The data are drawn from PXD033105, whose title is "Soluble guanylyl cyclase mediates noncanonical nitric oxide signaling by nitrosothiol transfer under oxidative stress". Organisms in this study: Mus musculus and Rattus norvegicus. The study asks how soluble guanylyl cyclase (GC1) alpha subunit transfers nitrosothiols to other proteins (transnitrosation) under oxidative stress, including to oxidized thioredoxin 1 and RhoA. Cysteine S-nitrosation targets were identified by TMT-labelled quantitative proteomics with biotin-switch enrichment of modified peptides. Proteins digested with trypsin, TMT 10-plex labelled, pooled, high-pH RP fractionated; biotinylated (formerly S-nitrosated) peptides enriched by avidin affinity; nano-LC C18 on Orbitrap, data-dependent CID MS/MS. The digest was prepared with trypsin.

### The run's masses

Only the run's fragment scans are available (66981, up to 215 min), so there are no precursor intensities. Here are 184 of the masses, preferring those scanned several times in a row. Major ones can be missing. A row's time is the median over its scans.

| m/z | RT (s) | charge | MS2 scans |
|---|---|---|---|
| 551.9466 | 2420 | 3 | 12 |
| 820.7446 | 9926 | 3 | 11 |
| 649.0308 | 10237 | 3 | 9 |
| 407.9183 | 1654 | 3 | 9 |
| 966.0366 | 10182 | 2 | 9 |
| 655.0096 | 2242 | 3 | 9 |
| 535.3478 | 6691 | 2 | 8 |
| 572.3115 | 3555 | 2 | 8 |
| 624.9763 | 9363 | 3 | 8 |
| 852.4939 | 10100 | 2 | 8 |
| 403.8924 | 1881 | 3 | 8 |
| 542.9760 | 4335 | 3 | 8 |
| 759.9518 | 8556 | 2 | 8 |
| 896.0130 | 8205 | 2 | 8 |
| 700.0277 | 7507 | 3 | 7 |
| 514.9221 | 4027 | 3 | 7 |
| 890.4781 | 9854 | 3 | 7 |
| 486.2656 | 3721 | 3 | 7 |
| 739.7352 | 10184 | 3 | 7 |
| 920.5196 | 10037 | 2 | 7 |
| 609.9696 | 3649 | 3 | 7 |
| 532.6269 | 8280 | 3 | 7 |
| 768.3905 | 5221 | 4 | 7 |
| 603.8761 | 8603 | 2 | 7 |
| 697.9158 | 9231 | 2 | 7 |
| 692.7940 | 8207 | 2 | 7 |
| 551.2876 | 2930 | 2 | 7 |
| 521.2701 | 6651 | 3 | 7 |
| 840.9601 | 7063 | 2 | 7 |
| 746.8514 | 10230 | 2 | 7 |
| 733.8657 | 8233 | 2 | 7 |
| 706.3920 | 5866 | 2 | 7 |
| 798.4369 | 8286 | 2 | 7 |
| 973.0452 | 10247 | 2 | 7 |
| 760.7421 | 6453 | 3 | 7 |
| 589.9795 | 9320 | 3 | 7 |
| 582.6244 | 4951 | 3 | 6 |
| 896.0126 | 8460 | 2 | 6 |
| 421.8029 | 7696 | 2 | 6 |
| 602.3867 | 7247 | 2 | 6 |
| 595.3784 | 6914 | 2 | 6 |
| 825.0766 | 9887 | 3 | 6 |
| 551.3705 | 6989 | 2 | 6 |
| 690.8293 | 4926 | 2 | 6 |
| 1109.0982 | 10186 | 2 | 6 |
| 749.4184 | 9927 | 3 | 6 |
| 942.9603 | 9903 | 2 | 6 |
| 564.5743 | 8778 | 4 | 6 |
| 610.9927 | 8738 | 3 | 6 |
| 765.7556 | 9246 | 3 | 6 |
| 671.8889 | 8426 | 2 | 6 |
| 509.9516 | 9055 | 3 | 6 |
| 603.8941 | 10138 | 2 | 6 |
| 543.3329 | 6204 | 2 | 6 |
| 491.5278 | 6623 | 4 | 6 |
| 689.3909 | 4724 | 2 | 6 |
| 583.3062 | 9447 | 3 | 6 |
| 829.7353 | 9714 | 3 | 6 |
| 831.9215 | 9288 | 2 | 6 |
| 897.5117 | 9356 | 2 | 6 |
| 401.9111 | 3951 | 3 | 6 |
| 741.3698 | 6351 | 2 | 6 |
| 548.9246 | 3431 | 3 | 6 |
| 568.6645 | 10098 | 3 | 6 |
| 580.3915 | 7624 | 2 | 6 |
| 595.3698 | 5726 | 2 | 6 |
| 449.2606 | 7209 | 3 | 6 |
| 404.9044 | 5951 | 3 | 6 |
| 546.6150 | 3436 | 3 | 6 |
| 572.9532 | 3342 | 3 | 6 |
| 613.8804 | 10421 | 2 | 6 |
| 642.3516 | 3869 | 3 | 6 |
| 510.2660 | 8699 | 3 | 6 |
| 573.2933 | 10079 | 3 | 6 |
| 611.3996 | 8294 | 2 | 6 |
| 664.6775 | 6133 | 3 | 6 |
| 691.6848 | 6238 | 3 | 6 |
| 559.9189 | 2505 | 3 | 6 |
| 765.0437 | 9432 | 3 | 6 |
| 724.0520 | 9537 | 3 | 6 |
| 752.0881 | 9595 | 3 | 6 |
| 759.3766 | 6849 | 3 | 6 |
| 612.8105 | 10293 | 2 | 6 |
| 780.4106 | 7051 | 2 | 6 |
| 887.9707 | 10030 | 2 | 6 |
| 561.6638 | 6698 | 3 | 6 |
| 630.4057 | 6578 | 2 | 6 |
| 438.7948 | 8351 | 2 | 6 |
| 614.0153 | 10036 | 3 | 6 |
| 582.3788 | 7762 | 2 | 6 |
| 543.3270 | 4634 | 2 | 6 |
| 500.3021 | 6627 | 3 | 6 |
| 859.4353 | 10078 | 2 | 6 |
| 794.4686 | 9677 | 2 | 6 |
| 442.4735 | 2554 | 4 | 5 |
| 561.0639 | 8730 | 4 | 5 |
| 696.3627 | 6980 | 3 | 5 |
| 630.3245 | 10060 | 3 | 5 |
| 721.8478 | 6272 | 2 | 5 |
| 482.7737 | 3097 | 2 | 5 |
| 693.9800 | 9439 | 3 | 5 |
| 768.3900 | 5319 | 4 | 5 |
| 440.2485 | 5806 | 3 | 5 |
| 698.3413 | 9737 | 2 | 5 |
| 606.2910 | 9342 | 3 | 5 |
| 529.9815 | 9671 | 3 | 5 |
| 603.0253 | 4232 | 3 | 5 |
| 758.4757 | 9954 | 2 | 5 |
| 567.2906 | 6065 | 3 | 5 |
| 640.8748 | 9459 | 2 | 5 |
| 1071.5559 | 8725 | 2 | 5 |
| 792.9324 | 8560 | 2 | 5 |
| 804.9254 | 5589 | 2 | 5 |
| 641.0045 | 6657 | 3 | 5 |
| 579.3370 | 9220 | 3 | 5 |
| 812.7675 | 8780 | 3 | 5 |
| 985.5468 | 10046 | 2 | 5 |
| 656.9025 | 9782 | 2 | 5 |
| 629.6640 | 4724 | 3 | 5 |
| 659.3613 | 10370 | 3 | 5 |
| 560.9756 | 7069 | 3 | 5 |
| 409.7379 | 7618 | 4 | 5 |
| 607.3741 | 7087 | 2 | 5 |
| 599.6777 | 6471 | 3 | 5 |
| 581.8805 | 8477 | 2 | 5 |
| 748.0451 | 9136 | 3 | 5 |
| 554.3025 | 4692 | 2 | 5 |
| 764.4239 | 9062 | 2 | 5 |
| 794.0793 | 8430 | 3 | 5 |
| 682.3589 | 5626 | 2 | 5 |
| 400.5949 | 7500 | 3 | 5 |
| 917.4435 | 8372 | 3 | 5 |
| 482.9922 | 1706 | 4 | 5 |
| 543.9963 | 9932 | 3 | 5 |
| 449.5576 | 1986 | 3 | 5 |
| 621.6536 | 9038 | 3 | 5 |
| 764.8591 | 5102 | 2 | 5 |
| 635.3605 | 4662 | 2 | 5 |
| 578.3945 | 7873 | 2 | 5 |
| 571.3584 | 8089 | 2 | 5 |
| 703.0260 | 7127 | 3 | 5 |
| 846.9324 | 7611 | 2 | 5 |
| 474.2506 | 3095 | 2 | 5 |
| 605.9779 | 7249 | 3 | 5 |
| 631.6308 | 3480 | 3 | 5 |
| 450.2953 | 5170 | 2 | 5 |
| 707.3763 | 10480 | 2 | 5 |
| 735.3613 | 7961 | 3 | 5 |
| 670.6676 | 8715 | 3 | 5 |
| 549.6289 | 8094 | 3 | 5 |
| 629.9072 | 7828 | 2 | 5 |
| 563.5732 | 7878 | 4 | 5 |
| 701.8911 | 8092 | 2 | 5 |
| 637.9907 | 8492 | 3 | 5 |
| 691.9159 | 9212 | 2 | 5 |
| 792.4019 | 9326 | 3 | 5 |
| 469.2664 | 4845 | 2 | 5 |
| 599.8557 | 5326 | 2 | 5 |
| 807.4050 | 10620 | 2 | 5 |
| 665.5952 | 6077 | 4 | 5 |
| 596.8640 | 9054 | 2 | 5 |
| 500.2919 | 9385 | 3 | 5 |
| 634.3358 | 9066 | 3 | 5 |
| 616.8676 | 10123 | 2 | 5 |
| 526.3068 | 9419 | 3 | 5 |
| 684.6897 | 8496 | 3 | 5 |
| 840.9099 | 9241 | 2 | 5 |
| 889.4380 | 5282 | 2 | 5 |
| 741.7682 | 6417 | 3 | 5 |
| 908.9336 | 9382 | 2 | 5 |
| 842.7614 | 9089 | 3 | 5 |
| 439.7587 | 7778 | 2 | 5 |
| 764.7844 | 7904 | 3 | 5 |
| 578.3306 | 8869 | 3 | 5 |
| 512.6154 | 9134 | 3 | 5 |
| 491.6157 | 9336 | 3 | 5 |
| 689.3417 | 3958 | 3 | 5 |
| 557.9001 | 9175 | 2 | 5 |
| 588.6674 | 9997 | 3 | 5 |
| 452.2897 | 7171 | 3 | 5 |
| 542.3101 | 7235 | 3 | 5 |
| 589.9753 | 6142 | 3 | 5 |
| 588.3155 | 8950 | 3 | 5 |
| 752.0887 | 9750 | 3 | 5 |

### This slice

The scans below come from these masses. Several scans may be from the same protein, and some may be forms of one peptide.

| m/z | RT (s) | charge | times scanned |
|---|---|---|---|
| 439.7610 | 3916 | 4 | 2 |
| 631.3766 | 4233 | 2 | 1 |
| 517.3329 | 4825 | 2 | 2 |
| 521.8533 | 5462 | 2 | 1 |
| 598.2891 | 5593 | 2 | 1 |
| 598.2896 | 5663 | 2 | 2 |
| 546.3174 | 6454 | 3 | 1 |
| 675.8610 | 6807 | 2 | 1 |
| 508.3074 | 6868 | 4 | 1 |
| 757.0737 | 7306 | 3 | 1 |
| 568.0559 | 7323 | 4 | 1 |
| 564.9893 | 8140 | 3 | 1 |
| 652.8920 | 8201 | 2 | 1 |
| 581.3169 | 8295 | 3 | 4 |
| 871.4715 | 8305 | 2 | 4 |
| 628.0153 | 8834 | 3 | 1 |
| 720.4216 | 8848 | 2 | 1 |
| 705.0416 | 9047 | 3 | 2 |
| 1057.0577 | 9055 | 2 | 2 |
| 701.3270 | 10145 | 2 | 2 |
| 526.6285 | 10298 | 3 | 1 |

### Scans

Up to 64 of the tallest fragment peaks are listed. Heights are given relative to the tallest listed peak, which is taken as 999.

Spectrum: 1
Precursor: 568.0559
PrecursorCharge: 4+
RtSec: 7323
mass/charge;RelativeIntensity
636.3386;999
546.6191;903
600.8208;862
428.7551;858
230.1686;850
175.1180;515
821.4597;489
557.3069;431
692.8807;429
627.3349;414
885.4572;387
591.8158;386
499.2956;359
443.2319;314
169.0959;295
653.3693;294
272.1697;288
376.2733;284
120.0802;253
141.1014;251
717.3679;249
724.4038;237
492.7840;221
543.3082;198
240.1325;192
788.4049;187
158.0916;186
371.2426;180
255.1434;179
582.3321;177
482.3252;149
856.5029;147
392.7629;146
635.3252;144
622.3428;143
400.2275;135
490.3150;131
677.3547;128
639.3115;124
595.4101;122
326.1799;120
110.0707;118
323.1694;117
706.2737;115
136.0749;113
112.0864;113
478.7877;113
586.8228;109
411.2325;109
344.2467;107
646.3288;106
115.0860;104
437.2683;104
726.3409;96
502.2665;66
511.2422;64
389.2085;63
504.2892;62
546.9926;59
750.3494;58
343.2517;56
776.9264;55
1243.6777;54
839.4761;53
Call: (+229.16)-RILEDQESALPAAM(+15.99)VQPR
Est. probability: 98%
Explained peaks: 175.1180 [y1]; 272.1697 [y2]; 400.2275 [y3]; 499.2956 [y4]; 646.3288 [y5]; 717.3679 [y6]; 788.4049 [y7]; 885.4572 [y8]; 443.2319 [y8++]; 371.2426 [b4++]; 856.5029 [b5]; 428.7551 [b5++]; 492.7840 [b6++]; 557.3069 [b7++]; 600.8208 [b8++]; 636.3386 [b9++]; 692.8807 [b10++]; 776.9264 [b12++]; 158.0916 [y1-NH3]; 255.1434 [y2-NH3]; 582.3321 [y5-CH4SO]; 653.3693 [y6-CH4SO]; 724.4038 [y7-CH4SO]; 821.4597 [y8-CH4SO]; 411.2325 [y8-CH4SO++]; 482.3252 [b2-NH3]; 595.4101 [b3-NH3]; 839.4761 [b5-NH3]; 591.8158 [b8-H2O++]; 627.3349 [b9-H2O++]; 141.1014 [int PA-CO]; 169.0959 [int PA]; 240.1325 [int PAA]; 112.0864 [R-NH3 immonium]; 230.1686 [tag ion]

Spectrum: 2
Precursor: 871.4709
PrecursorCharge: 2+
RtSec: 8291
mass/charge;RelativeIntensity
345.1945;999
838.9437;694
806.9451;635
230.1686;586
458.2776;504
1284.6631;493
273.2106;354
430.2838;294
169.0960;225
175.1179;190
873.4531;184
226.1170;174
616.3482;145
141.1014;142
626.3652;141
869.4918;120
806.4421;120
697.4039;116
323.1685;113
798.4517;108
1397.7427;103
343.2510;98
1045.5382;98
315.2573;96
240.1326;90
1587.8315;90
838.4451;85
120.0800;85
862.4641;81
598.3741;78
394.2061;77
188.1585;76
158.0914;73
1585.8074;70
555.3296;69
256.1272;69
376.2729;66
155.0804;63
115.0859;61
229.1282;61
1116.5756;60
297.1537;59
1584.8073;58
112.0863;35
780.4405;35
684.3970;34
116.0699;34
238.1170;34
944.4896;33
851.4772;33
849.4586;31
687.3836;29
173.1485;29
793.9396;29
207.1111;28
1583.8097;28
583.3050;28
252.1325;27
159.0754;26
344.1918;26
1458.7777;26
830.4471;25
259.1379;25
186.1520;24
Call: (+229.16)-DLPAATAPAGPASFAR
Est. probability: 99%
Explained peaks: 175.1179 [y1]; 873.4531 [y9]; 944.4896 [y10]; 1045.5382 [y11]; 1116.5756 [y12]; 1284.6631 [y14]; 1397.7427 [y15]; 345.1945 [b1]; 458.2776 [b2]; 555.3296 [b3]; 626.3652 [b4]; 697.4039 [b5]; 798.4517 [b6]; 869.4918 [b7]; 158.0914 [y1-NH3]; 229.1282 [y2-NH3]; 780.4405 [b6-H2O]; 851.4772 [b7-H2O]; 430.2838 [a2]; 598.3741 [a4]; 862.4641 [prec-H2O++]; 141.1014 [int PA-CO]; 155.0804 [int GP]; 159.0754 [int AS]; 169.0960 [int PA]; 226.1170 [int PAG]; 238.1170 [int PAS-H2O]; 240.1326 [int PAA]; 256.1272 [int PAS]; 297.1537 [int APAG]; 323.1685 [int PAGP]; 394.2061 [int PAGPA]; 112.0863 [R-NH3 immonium]; 120.0800 [F immonium]; 230.1686 [tag ion]

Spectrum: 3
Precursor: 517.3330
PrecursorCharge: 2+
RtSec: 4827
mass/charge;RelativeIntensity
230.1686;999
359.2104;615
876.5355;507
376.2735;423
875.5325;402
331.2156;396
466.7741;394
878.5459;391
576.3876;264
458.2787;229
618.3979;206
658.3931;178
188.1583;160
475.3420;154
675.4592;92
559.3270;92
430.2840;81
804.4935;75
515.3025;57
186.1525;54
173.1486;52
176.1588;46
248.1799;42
Call: not identified

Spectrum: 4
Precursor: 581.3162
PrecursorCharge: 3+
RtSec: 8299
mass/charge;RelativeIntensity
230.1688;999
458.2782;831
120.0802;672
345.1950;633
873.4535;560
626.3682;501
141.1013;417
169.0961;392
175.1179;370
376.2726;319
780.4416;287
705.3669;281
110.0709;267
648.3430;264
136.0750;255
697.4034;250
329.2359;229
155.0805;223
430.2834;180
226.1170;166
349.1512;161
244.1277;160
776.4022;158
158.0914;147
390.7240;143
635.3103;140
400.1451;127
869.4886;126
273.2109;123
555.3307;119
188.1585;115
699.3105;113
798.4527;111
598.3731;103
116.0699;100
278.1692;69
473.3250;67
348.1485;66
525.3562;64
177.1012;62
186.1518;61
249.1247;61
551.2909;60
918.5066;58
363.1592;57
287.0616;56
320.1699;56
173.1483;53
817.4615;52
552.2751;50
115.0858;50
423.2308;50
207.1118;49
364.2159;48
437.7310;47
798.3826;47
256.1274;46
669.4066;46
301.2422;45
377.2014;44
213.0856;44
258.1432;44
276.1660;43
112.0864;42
Same neutral mass as scan 2, in a different charge state and at about the same time. Shared peaks include that scan's b2, b3, b4, b5, b6, b7, y1 and y9.
Call: (+229.16)-DLPAATAPAGPASFAR
Est. probability: 99%
Explained peaks: 175.1179 [y1]; 551.2909 [y5]; 648.3430 [y6]; 705.3669 [y7]; 776.4022 [y8]; 873.4535 [y9]; 345.1950 [b1]; 458.2782 [b2]; 555.3307 [b3]; 626.3682 [b4]; 697.4034 [b5]; 798.4527 [b6]; 869.4886 [b7]; 158.0914 [y1-NH3]; 780.4416 [b6-H2O]; 430.2834 [a2]; 598.3731 [a4]; 669.4066 [a5]; 141.1013 [int PA-CO]; 155.0805 [int GP]; 169.0961 [int PA]; 226.1170 [int PAG]; 244.1277 [int AAT]; 256.1274 [int PAS]; 112.0864 [R-NH3 immonium]; 120.0802 [F immonium]; 230.1688 [tag ion]

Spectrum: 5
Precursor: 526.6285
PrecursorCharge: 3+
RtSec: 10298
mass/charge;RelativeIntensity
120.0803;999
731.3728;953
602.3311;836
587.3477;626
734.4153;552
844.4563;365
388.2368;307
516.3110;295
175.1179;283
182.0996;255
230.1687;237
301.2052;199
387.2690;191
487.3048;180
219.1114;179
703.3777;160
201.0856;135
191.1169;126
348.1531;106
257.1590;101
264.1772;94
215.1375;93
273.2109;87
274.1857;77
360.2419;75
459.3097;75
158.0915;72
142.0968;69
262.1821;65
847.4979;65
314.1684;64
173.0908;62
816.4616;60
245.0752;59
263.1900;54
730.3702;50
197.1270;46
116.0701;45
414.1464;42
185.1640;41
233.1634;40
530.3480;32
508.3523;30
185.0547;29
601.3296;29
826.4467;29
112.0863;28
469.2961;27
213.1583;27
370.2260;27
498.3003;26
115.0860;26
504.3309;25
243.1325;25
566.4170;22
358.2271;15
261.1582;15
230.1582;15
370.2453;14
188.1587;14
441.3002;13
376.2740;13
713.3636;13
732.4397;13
Call: (+229.16)-ASVDELFAEIVR
Est. probability: 99%
Explained peaks: 175.1179 [y1]; 274.1857 [y2]; 387.2690 [y3]; 516.3110 [y4]; 587.3477 [y5]; 734.4153 [y6]; 847.4979 [y7]; 301.2052 [b1]; 388.2368 [b2]; 487.3048 [b3]; 602.3311 [b4]; 731.3728 [b5]; 844.4563 [b6]; 158.0915 [y1-NH3]; 257.1590 [y2-NH3]; 370.2453 [y3-NH3]; 498.3003 [y4-H2O]; 370.2260 [b2-H2O]; 469.2961 [b3-H2O]; 713.3636 [b5-H2O]; 826.4467 [b6-H2O]; 273.2109 [a1]; 360.2419 [a2]; 459.3097 [a3]; 703.3777 [a5]; 816.4616 [a6]; 173.0908 [int AE-CO]; 185.1640 [int IV-CO]; 191.1169 [int FA-CO]; 201.0856 [int AE]; 213.1583 [int IV]; 215.1375 [int EL-CO]; 219.1114 [int FA]; 233.1634 [int LF-CO]; 243.1325 [int EL]; 245.0752 [int DE]; 261.1582 [int LF]; 314.1684 [int AEI]; 348.1531 [int FAE]; 112.0863 [R-NH3 immonium]; 120.0803 [F immonium]; 230.1687 [tag ion]

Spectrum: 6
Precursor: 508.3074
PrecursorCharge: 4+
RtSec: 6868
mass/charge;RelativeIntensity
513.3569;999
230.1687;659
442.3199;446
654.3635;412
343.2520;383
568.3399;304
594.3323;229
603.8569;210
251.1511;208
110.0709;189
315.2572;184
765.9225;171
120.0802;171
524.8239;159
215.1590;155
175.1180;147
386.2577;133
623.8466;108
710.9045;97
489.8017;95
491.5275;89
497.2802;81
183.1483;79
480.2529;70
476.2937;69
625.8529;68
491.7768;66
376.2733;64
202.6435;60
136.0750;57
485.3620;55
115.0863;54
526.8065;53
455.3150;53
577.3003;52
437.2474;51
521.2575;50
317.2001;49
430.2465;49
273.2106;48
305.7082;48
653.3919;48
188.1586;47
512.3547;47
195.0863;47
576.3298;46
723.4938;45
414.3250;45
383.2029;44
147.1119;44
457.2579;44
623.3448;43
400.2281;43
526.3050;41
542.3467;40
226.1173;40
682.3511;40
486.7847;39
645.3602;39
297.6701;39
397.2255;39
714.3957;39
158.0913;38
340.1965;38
Call: (+229.16)-IVAPIGDSPK(+229.16)PPPQR
Est. probability: 99%
Explained peaks: 175.1180 [y1]; 400.2281 [y3]; 497.2802 [y4]; 594.3323 [y5]; 297.6701 [y5++]; 476.2937 [y6++]; 524.8239 [y7++]; 568.3399 [y8++]; 625.8529 [y9++]; 654.3635 [y10++]; 710.9045 [y11++]; 343.2520 [b1]; 442.3199 [b2]; 513.3569 [b3]; 723.4938 [b5]; 158.0913 [y1-NH3]; 383.2029 [y3-NH3]; 480.2529 [y4-NH3]; 577.3003 [y5-NH3]; 645.3602 [y10-H2O++]; 315.2572 [a1]; 414.3250 [a2]; 485.3620 [a3]; 226.1173 [int PQ]; 455.3150 [int PK(+229.16)]; 542.3467 [int SPK(+229.16)]; 230.1687 [tag ion]

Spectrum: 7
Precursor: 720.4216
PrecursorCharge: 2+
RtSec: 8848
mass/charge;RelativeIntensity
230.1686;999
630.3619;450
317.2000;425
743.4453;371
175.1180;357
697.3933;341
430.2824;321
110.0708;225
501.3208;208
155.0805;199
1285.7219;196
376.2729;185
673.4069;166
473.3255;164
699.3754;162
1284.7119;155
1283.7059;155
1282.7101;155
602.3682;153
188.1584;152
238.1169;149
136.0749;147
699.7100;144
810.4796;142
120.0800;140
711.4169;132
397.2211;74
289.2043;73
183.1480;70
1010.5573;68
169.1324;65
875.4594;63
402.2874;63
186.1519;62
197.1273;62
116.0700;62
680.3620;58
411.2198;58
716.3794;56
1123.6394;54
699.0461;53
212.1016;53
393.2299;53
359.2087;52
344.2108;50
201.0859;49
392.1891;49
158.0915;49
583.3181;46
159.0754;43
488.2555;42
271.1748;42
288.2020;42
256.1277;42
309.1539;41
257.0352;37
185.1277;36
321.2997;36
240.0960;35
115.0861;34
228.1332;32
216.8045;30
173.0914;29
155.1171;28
Call: (+229.16)-SLAELPGPGTLR
Est. probability: 99%
Explained peaks: 175.1180 [y1]; 288.2020 [y2]; 697.3933 [y7]; 810.4796 [y8]; 1010.5573 [y10]; 1123.6394 [y11]; 317.2000 [b1]; 430.2824 [b2]; 501.3208 [b3]; 630.3619 [b4]; 743.4453 [b5]; 158.0915 [y1-NH3]; 271.1748 [y2-NH3]; 583.3181 [y6-NH3]; 680.3620 [y7-NH3]; 289.2043 [a1]; 402.2874 [a2]; 473.3255 [a3]; 602.3682 [a4]; 711.4169 [prec-H2O++]; 155.0805 [int PG]; 159.0754 [int GT]; 173.0914 [int AE-CO]; 185.1277 [int LA]; 201.0859 [int AE]; 212.1016 [int GPG]; 238.1169 [int PGT-H2O]; 256.1277 [int PGT]; 309.1539 [int PGPG]; 411.2198 [int AELP]; 230.1686 [tag ion]

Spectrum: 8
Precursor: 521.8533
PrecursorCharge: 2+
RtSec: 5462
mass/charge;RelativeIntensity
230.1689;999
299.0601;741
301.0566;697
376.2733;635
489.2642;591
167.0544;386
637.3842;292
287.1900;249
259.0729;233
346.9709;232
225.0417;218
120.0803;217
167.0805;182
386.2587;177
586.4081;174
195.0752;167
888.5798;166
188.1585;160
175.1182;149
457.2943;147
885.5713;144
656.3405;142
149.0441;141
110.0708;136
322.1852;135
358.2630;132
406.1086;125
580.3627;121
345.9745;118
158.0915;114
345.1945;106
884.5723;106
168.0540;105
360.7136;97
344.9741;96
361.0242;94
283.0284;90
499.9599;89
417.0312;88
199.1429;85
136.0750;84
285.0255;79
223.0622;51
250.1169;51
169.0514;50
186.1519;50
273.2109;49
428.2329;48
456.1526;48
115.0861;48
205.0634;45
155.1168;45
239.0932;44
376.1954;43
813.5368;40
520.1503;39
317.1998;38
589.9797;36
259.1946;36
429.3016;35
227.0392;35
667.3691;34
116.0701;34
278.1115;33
Call: unassigned

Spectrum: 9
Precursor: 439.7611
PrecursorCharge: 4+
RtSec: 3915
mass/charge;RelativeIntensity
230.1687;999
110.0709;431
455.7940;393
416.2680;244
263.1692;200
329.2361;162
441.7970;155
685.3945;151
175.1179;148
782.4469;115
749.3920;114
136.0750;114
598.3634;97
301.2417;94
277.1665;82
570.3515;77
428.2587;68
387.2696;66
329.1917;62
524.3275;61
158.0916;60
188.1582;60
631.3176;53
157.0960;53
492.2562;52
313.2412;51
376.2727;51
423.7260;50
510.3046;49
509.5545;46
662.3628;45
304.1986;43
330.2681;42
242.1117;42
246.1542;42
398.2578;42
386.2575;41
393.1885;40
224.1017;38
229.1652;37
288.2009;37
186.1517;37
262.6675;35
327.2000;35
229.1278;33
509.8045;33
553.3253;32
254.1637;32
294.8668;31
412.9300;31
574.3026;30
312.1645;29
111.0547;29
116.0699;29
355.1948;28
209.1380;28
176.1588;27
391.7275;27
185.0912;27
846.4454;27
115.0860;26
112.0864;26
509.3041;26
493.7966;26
Call: (+229.16)-VSHK(+229.16)PSGLVM(+15.99)AR
Est. probability: 99%
Explained peaks: 175.1179 [y1]; 246.1542 [y2]; 393.1885 [y3]; 492.2562 [y4]; 662.3628 [y6]; 749.3920 [y7]; 846.4454 [y8]; 423.7260 [y8++]; 329.2361 [b1]; 416.2680 [b2]; 553.3253 [b3]; 277.1665 [b3++]; 455.7940 [b4++]; 304.1986 [b4+++]; 158.0916 [y1-NH3]; 229.1278 [y2-NH3]; 329.1917 [y3-CH4SO]; 428.2587 [y4-CH4SO]; 598.3634 [y6-CH4SO]; 685.3945 [y7-CH4SO]; 391.7275 [y8-CH4SO++]; 398.2578 [b2-H2O]; 782.4469 [b11-H2O++]; 301.2417 [a1]; 157.0960 [int PS-CO]; 185.0912 [int PS]; 224.1017 [int PSG-H2O]; 242.1117 [int PSG]; 355.1948 [int PSGL]; 110.0709 [H immonium]; 112.0864 [R-NH3 immonium]; 230.1687 [tag ion]

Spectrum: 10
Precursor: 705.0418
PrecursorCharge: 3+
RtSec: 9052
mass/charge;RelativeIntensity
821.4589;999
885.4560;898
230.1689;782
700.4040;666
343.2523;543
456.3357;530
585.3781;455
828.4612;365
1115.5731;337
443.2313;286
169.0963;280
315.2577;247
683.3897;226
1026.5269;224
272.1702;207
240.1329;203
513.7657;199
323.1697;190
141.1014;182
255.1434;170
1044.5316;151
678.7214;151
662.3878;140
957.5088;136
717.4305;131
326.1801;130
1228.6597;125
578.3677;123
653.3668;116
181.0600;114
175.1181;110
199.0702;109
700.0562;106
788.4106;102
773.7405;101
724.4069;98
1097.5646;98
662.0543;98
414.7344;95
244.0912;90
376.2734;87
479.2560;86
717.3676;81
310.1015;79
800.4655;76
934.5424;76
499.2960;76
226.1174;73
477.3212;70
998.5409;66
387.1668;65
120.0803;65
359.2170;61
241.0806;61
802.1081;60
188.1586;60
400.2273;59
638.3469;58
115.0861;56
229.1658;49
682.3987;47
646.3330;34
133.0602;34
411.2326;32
Against scan 1, the neutral mass is about 156.09 Da lighter. Recurring here: that scan's y2, y3, y4, y5, y6, y7, y8 and y8++. Moved by the same mass: scan 1's b5 to 700.4040 (b4 here).
Call: (+229.16)-ILEDQESALPAAM(+15.99)VQPR
Est. probability: 99%
Explained peaks: 175.1181 [y1]; 272.1702 [y2]; 400.2273 [y3]; 499.2960 [y4]; 646.3330 [y5]; 717.3676 [y6]; 788.4106 [y7]; 885.4560 [y8]; 443.2313 [y8++]; 998.5409 [y9]; 343.2523 [b1]; 456.3357 [b2]; 585.3781 [b3]; 700.4040 [b4]; 828.4612 [b5]; 957.5088 [b6]; 1044.5316 [b7]; 1115.5731 [b8]; 1228.6597 [b9]; 255.1434 [y2-NH3]; 653.3668 [y6-CH4SO]; 724.4069 [y7-CH4SO]; 821.4589 [y8-CH4SO]; 411.2326 [y8-CH4SO++]; 934.5424 [y9-CH4SO]; 682.3987 [b4-H2O]; 1026.5269 [b7-H2O]; 1097.5646 [b8-H2O]; 315.2577 [a1]; 800.4655 [a5]; 141.1014 [int PA-CO]; 169.0963 [int PA]; 226.1174 [int QP]; 240.1329 [int PAA]; 244.0912 [int DQ]; 387.1668 [int PAAM(+15.99)]; 230.1689 [tag ion]

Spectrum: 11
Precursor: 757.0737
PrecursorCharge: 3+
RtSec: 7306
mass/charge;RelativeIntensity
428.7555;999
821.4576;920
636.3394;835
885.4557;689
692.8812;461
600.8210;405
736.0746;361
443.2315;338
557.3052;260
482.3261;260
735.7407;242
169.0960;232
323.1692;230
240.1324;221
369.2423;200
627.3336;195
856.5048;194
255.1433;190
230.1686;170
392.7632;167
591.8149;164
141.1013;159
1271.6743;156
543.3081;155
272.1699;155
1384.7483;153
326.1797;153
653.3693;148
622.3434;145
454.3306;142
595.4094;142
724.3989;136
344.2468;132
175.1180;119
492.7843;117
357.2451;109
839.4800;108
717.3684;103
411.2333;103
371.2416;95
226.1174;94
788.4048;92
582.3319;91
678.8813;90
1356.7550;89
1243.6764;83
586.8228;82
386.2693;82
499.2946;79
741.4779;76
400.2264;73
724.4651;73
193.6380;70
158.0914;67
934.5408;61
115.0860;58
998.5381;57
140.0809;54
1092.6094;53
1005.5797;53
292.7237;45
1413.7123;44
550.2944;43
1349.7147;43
The same neutral mass as scan 1, at another charge and at about the same time. The peaks in common include that scan's y1, y2, y3, y4, y6, y7, y8 and y8++.
Call: (+229.16)-RILEDQESALPAAM(+15.99)VQPR
Est. probability: 99%
Explained peaks: 175.1180 [y1]; 272.1699 [y2]; 400.2264 [y3]; 499.2946 [y4]; 717.3684 [y6]; 788.4048 [y7]; 885.4557 [y8]; 443.2315 [y8++]; 998.5381 [y9]; 1413.7123 [y13]; 386.2693 [b1]; 193.6380 [b1++]; 741.4779 [b4]; 371.2416 [b4++]; 856.5048 [b5]; 428.7555 [b5++]; 492.7843 [b6++]; 557.3052 [b7++]; 600.8210 [b8++]; 1271.6743 [b9]; 636.3394 [b9++]; 1384.7483 [b10]; 692.8812 [b10++]; 158.0914 [y1-NH3]; 255.1433 [y2-NH3]; 582.3319 [y5-CH4SO]; 653.3693 [y6-CH4SO]; 821.4576 [y8-CH4SO]; 411.2333 [y8-CH4SO++]; 934.5408 [y9-CH4SO]; 1005.5797 [y10-CH4SO]; 1092.6094 [y11-CH4SO]; 1349.7147 [y13-CH4SO]; 482.3261 [b2-NH3]; 595.4094 [b3-NH3]; 839.4800 [b5-NH3]; 591.8149 [b8-H2O++]; 627.3336 [b9-H2O++]; 1243.6764 [a9]; 1356.7550 [a10]; 735.7407 [prec-CH4SO+++]; 141.1013 [int PA-CO]; 169.0960 [int PA]; 226.1174 [int QP]; 240.1324 [int PAA]; 230.1686 [tag ion]; 736.0746 [prec-CH4SO+++ iso1]

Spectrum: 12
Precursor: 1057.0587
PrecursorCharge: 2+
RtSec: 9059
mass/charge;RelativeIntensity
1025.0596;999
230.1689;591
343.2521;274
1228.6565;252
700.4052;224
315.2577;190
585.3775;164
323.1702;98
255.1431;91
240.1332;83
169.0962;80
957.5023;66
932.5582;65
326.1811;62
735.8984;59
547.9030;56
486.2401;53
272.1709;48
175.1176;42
The same neutral mass as scan 10, in a different charge state and at about the same time. Recurring here: scan 10's b1, b3, b4, b6, b9, y1 and y2.
Call: (+229.16)-ILEDQESALPAAM(+15.99)VQPR
Est. probability: 90%
Explained peaks: 175.1176 [y1]; 272.1709 [y2]; 343.2521 [b1]; 585.3775 [b3]; 700.4052 [b4]; 957.5023 [b6]; 1228.6565 [b9]; 255.1431 [y2-NH3]; 315.2577 [a1]; 1025.0596 [prec-CH4SO++]; 240.1332 [int PAA]; 230.1689 [tag ion]

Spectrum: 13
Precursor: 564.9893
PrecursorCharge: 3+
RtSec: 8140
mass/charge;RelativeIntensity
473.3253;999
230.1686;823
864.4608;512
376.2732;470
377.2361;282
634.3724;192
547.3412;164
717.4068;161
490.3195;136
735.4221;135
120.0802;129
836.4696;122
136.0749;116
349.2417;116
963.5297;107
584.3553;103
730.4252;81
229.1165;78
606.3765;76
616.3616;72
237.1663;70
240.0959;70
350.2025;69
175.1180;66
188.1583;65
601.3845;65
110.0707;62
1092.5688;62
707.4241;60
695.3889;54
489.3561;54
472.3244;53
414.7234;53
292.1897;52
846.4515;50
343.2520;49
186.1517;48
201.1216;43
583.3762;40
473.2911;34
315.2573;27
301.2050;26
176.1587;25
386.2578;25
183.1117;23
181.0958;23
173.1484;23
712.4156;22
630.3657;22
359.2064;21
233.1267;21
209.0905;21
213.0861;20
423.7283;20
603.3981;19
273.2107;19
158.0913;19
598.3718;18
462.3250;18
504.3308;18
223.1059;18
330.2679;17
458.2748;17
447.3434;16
Call: (+229.16)-FLGSTEVEQPK(+229.16)
Est. probability: 99%
Explained peaks: 376.2732 [y1]; 473.3253 [y2]; 237.1663 [y2++]; 601.3845 [y3]; 730.4252 [y4]; 377.2361 [b1]; 490.3195 [b2]; 547.3412 [b3]; 634.3724 [b4]; 735.4221 [b5]; 864.4608 [b6]; 963.5297 [b7]; 1092.5688 [b8]; 583.3762 [y3-H2O]; 584.3553 [y3-NH3]; 712.4156 [y4-H2O]; 616.3616 [b4-H2O]; 717.4068 [b5-H2O]; 846.4515 [b6-H2O]; 349.2417 [a1]; 462.3250 [a2]; 606.3765 [a4]; 707.4241 [a5]; 836.4696 [a6]; 201.1216 [int EV-CO]; 229.1165 [int EV]; 120.0802 [F immonium]; 230.1686 [tag ion]

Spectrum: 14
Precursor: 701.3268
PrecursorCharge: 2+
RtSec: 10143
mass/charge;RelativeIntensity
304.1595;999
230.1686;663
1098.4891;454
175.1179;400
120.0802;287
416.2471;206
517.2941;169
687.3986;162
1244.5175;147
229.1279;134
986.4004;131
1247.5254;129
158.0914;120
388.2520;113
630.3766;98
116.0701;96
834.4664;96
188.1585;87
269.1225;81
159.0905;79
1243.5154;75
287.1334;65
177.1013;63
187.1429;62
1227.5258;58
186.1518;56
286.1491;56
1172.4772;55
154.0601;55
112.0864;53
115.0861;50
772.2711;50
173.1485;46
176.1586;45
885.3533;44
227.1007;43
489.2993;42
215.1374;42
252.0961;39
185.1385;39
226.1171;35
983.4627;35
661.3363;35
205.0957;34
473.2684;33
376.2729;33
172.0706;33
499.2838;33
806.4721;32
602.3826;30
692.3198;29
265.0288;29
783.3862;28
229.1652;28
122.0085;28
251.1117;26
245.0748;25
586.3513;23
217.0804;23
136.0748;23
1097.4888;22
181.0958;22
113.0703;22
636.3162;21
Call: (+229.16)-WTLGFC(+45.99)DER
Est. probability: 99%
Explained peaks: 175.1179 [y1]; 304.1595 [y2]; 772.2711 [y6]; 885.3533 [y7]; 986.4004 [y8]; 416.2471 [b1]; 517.2941 [b2]; 630.3766 [b3]; 687.3986 [b4]; 834.4664 [b5]; 983.4627 [b6]; 1098.4891 [b7]; 1227.5258 [b8]; 158.0914 [y1-NH3]; 286.1491 [y2-H2O]; 287.1334 [y2-NH3]; 499.2838 [b2-H2O]; 388.2520 [a1]; 489.2993 [a2]; 602.3826 [a3]; 806.4721 [a5]; 692.3198 [prec-H2O++]; 177.1013 [int GF-CO]; 187.1429 [int TL-CO]; 205.0957 [int GF]; 215.1374 [int TL]; 217.0804 [int DE-CO]; 245.0748 [int DE]; 265.0288 [int C(+45.99)D]; 112.0864 [R-NH3 immonium]; 120.0802 [F immonium]; 159.0905 [W immonium]; 230.1686 [tag ion]

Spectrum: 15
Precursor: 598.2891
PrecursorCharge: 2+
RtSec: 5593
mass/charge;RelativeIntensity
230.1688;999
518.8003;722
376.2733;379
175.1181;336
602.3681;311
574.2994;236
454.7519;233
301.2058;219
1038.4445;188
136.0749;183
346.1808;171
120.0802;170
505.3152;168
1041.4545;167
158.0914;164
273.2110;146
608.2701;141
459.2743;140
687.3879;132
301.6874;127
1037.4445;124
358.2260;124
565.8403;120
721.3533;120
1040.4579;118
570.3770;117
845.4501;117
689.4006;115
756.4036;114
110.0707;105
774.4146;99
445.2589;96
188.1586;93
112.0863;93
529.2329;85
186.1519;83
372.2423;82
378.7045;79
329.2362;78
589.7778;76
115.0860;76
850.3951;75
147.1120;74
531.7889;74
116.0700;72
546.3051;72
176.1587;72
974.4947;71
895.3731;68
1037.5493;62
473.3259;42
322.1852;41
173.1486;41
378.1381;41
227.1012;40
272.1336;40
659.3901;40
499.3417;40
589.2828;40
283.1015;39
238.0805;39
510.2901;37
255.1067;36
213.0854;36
Call: (+229.16)-AASC(+45.99)LEGNR
Est. probability: 99%
Explained peaks: 175.1181 [y1]; 346.1808 [y3]; 895.3731 [y8]; 301.2058 [b1]; 372.2423 [b2]; 459.2743 [b3]; 608.2701 [b4]; 721.3533 [b5]; 850.3951 [b6]; 158.0914 [y1-NH3]; 272.1336 [y2-NH3]; 273.2110 [a1]; 589.2828 [prec-H2O++]; 589.7778 [prec-NH3++]; 112.0863 [R-NH3 immonium]; 230.1688 [tag ion]

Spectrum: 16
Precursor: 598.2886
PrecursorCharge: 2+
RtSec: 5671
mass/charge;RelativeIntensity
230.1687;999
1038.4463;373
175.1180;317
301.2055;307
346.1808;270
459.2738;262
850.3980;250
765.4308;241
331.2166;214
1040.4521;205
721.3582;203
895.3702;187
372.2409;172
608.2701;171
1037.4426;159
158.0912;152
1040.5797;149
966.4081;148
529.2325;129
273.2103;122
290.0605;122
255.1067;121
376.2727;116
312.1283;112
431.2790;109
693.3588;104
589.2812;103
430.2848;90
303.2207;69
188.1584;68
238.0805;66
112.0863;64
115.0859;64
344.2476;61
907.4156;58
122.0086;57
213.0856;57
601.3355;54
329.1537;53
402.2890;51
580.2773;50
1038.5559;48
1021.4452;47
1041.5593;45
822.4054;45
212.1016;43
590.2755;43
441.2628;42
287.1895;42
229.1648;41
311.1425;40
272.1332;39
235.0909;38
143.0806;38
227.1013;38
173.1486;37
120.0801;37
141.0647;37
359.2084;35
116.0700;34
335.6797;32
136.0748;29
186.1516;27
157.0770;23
Same precursor as scan 15. The peaks in common include scan 15's b2, b3, b4, b5, b6, y1, y3 and y8.
Call: (+229.16)-AASC(+45.99)LEGNR
Est. probability: 99%
Explained peaks: 175.1180 [y1]; 346.1808 [y3]; 895.3702 [y8]; 301.2055 [b1]; 372.2409 [b2]; 459.2738 [b3]; 608.2701 [b4]; 721.3582 [b5]; 850.3980 [b6]; 907.4156 [b7]; 158.0912 [y1-NH3]; 272.1332 [y2-NH3]; 329.1537 [y3-NH3]; 441.2628 [b3-H2O]; 273.2103 [a1]; 344.2476 [a2]; 431.2790 [a3]; 580.2773 [a4]; 693.3588 [a5]; 822.4054 [a6]; 589.2812 [prec-H2O++]; 112.0863 [R-NH3 immonium]; 230.1687 [tag ion]

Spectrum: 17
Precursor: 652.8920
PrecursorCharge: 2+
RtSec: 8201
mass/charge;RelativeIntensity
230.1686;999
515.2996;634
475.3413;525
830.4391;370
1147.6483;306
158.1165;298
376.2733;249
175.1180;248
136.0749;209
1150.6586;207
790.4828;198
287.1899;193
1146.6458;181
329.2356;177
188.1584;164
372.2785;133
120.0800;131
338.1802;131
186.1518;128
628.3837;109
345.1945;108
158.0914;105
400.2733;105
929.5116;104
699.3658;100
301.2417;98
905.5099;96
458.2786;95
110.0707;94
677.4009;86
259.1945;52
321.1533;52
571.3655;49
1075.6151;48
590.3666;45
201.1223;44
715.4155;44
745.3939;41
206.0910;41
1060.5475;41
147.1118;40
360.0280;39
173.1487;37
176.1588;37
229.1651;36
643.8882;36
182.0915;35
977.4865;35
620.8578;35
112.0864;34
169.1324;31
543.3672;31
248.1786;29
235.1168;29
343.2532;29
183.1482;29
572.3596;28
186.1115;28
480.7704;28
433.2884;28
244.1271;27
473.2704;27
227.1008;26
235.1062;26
Call: (+229.16)-GVELSDVK(+229.16)
Est. probability: 99%
Explained peaks: 376.2733 [y1]; 475.3413 [y2]; 590.3666 [y3]; 677.4009 [y4]; 790.4828 [y5]; 287.1899 [b1]; 515.2996 [b3]; 628.3837 [b4]; 715.4155 [b5]; 830.4391 [b6]; 929.5116 [b7]; 572.3596 [y3-H2O]; 259.1945 [a1]; 643.8882 [prec-H2O++]; 230.1686 [tag ion]

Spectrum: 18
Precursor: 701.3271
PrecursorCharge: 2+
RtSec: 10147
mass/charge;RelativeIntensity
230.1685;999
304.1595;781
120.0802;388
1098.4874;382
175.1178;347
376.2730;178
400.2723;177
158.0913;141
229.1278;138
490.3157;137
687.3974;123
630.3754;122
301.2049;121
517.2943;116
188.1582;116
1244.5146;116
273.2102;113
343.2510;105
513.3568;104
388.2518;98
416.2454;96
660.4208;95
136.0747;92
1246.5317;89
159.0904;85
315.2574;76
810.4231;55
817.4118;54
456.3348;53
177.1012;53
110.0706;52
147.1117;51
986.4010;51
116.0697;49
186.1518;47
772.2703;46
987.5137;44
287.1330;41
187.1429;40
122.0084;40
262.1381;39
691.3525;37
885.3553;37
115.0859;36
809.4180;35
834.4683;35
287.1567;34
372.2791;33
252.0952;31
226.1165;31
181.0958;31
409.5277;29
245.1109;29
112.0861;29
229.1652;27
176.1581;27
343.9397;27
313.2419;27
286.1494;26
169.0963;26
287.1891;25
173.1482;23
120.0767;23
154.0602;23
The same precursor as scan 14 and at about the same time. Shared peaks include that scan's b4, b5, b7, y1, y2, y6, y7 and y8.
Call: (+229.16)-WTLGFC(+45.99)DER
Est. probability: 99%
Explained peaks: 175.1178 [y1]; 304.1595 [y2]; 772.2703 [y6]; 885.3553 [y7]; 986.4010 [y8]; 416.2454 [b1]; 517.2943 [b2]; 630.3754 [b3]; 687.3974 [b4]; 834.4683 [b5]; 1098.4874 [b7]; 158.0913 [y1-NH3]; 286.1494 [y2-H2O]; 287.1330 [y2-NH3]; 388.2518 [a1]; 112.0861 [R-NH3 immonium]; 120.0802 [F immonium]; 159.0904 [W immonium]; 230.1685 [tag ion]

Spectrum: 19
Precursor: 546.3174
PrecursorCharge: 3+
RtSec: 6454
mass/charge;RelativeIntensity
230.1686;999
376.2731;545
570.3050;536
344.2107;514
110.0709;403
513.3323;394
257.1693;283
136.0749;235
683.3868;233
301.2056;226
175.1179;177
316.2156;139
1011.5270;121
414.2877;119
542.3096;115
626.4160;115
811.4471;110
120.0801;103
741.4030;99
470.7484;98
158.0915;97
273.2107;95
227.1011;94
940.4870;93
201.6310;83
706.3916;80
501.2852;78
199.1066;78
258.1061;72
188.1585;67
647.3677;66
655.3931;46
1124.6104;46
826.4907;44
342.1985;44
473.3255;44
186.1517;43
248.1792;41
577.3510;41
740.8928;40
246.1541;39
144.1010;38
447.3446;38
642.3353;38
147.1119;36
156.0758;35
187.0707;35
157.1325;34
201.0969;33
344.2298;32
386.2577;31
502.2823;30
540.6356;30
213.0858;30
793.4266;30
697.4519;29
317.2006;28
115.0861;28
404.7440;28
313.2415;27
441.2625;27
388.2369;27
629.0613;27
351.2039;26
Call: (+229.16)-NPEIQEALHK(+229.16)
Est. probability: 99%
Explained peaks: 376.2731 [y1]; 513.3323 [y2]; 257.1693 [y2++]; 626.4160 [y3]; 697.4519 [y4]; 826.4907 [y5]; 647.3677 [y9++]; 344.2107 [b1]; 441.2625 [b2]; 570.3050 [b3]; 683.3868 [b4]; 811.4471 [b5]; 940.4870 [b6]; 1011.5270 [b7]; 1124.6104 [b8]; 404.7440 [y5-H2O++]; 316.2156 [a1]; 542.3096 [a3]; 655.3931 [a4]; 540.6356 [prec-NH3+++]; 199.1066 [int PE-CO]; 227.1011 [int PE]; 258.1061 [int QE]; 110.0709 [H immonium]; 230.1686 [tag ion]

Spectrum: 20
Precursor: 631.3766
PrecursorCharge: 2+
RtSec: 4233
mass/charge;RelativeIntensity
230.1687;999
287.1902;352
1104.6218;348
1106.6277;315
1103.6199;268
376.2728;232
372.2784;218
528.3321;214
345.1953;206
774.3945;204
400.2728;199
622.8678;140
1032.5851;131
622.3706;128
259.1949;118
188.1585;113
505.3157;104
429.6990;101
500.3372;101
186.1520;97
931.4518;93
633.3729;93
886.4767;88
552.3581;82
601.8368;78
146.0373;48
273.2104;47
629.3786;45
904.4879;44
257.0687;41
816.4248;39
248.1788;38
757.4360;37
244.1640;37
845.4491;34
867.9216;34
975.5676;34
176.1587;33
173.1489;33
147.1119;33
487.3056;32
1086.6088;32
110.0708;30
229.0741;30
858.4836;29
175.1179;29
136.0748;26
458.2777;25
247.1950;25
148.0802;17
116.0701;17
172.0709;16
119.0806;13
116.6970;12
Call: (+229.16)-GLQTQEK(+229.16)
Est. probability: 99%
Explained peaks: 376.2728 [y1]; 505.3157 [y2]; 633.3729 [y3]; 975.5676 [y6]; 287.1902 [b1]; 400.2728 [b2]; 528.3321 [b3]; 629.3786 [b4]; 757.4360 [b5]; 886.4767 [b6]; 487.3056 [y2-H2O]; 845.4491 [y5-NH3]; 259.1949 [a1]; 372.2784 [a2]; 500.3372 [a3]; 858.4836 [a6]; 622.3706 [prec-H2O++]; 622.8678 [prec-NH3++]; 230.1687 [tag ion]

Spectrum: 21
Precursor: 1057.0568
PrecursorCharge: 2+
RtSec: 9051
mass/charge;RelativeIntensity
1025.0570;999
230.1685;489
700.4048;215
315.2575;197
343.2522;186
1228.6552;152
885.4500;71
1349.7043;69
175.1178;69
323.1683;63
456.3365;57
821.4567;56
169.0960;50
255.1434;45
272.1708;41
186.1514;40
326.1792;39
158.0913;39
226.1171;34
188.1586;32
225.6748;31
Same precursor as scan 12 and at about the same time. The peaks in common include scan 12's b1, b4, b9, y1 and y2.
Call: (+229.16)-ILEDQESALPAAM(+15.99)VQPR
Est. probability: 90%
Explained peaks: 175.1178 [y1]; 272.1708 [y2]; 885.4500 [y8]; 343.2522 [b1]; 456.3365 [b2]; 700.4048 [b4]; 1228.6552 [b9]; 158.0913 [y1-NH3]; 255.1434 [y2-NH3]; 821.4567 [y8-CH4SO]; 1349.7043 [y13-CH4SO]; 315.2575 [a1]; 1025.0570 [prec-CH4SO++]; 230.1685 [tag ion]

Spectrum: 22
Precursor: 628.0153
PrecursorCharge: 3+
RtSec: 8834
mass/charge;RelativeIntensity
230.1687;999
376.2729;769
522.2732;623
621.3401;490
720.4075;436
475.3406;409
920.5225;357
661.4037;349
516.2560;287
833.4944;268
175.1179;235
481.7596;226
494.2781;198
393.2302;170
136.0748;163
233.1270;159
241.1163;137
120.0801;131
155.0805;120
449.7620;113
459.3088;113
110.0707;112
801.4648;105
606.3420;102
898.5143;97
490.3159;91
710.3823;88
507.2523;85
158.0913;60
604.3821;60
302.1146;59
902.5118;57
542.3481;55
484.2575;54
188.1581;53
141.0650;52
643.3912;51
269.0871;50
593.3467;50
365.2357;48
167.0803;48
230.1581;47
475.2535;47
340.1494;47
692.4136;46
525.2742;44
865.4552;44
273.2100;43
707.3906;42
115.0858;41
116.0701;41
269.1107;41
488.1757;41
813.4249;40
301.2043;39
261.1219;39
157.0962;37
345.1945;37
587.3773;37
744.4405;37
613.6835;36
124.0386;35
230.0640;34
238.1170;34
Call: (+229.16)-YEVVLSPGM(+15.99)GEVK(+229.16)
Est. probability: 99%
Explained peaks: 376.2729 [y1]; 475.3406 [y2]; 604.3821 [y3]; 661.4037 [y4]; 865.4552 [y6]; 481.7596 [y7++]; 525.2742 [y8++]; 393.2302 [b1]; 522.2732 [b2]; 621.3401 [b3]; 720.4075 [b4]; 833.4944 [b5]; 920.5225 [b6]; 643.3912 [y4-H2O]; 744.4405 [y5-CH4SO]; 801.4648 [y6-CH4SO]; 898.5143 [y7-CH4SO]; 449.7620 [y7-CH4SO++]; 902.5118 [b6-H2O]; 365.2357 [a1]; 494.2781 [a2]; 593.3467 [a3]; 692.4136 [a4]; 155.0805 [int PG]; 302.1146 [int PGM(+15.99)]; 488.1757 [int PGM(+15.99)GE]; 136.0748 [Y immonium]; 230.1687 [tag ion]

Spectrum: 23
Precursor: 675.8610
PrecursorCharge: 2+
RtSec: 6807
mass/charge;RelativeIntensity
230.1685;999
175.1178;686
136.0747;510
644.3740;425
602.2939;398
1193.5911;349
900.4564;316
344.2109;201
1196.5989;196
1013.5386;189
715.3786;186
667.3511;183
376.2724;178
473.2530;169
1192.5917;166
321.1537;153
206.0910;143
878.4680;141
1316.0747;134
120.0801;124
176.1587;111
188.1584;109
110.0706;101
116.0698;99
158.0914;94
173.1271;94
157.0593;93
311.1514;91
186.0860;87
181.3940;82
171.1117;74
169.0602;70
Call: (+229.16)-NEELGQLYR
Est. probability: 99%
Explained peaks: 175.1178 [y1]; 878.4680 [y7]; 344.2109 [b1]; 473.2530 [b2]; 602.2939 [b3]; 715.3786 [b4]; 900.4564 [b6]; 1013.5386 [b7]; 158.0914 [y1-NH3]; 321.1537 [y2-NH3]; 667.3511 [prec-NH3++]; 171.1117 [int LG]; 186.0860 [int GQ]; 136.0747 [Y immonium]; 230.1685 [tag ion]

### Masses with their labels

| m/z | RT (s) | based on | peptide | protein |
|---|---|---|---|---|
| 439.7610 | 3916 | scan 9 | (+229.16)-VSHK(+229.16)PSGLVM(+15.99)AR | Map2k1 |
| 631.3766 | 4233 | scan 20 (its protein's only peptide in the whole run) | (+229.16)-GLQTQEK(+229.16) | Lyrm1 (rests on one peptide) |
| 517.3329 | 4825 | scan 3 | unassigned | - |
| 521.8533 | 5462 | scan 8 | unassigned | - |
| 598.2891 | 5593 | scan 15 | (+229.16)-AASC(+45.99)LEGNR | Pgls |
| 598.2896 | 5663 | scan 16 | (+229.16)-AASC(+45.99)LEGNR | Pgls |
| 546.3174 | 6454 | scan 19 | (+229.16)-NPEIQEALHK(+229.16) | Cyp27a1 |
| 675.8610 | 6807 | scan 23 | (+229.16)-NEELGQLYR | Pnpo |
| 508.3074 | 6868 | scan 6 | (+229.16)-IVAPIGDSPK(+229.16)PPPQR | Pgls |
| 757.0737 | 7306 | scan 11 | (+229.16)-RILEDQESALPAAM(+15.99)VQPR | Pgls |
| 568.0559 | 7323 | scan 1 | (+229.16)-RILEDQESALPAAM(+15.99)VQPR | Pgls |
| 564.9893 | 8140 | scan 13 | (+229.16)-FLGSTEVEQPK(+229.16) | Gulp1 |
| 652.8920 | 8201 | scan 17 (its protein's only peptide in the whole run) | (+229.16)-GVELSDVK(+229.16) | C9 (rests on one peptide) |
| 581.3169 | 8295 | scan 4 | (+229.16)-DLPAATAPAGPASFAR | Pgls |
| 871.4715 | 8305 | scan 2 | (+229.16)-DLPAATAPAGPASFAR | Pgls |
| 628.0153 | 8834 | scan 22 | (+229.16)-YEVVLSPGM(+15.99)GEVK(+229.16) | Cyp27a1 |
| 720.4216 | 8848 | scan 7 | (+229.16)-SLAELPGPGTLR | Cyp27a1 |
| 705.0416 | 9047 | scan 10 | (+229.16)-ILEDQESALPAAM(+15.99)VQPR | Pgls |
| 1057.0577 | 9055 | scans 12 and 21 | (+229.16)-ILEDQESALPAAM(+15.99)VQPR | Pgls |
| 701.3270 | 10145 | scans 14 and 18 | (+229.16)-WTLGFC(+45.99)DER | Pgls |
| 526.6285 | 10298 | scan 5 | (+229.16)-ASVDELFAEIVR | Rap2b |

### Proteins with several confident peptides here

- Scans 1, 2, 4, 6, 10, 11, 12, 14, 15, 16, 18 and 21: 6 peptides of 6-phosphogluconolactonase (Pgls, P85971, Rattus norvegicus). These scans cover residues 30-38, 57-81, 171-185 and 214-231 of its 257 residues.
- Scans 7, 19 and 22: 3 peptides of Sterol 26-hydroxylase, mitochondrial (Cyp27a1, P17178, Rattus norvegicus). These scans cover residues 58-69, 356-365 and 500-512 of its 533 residues.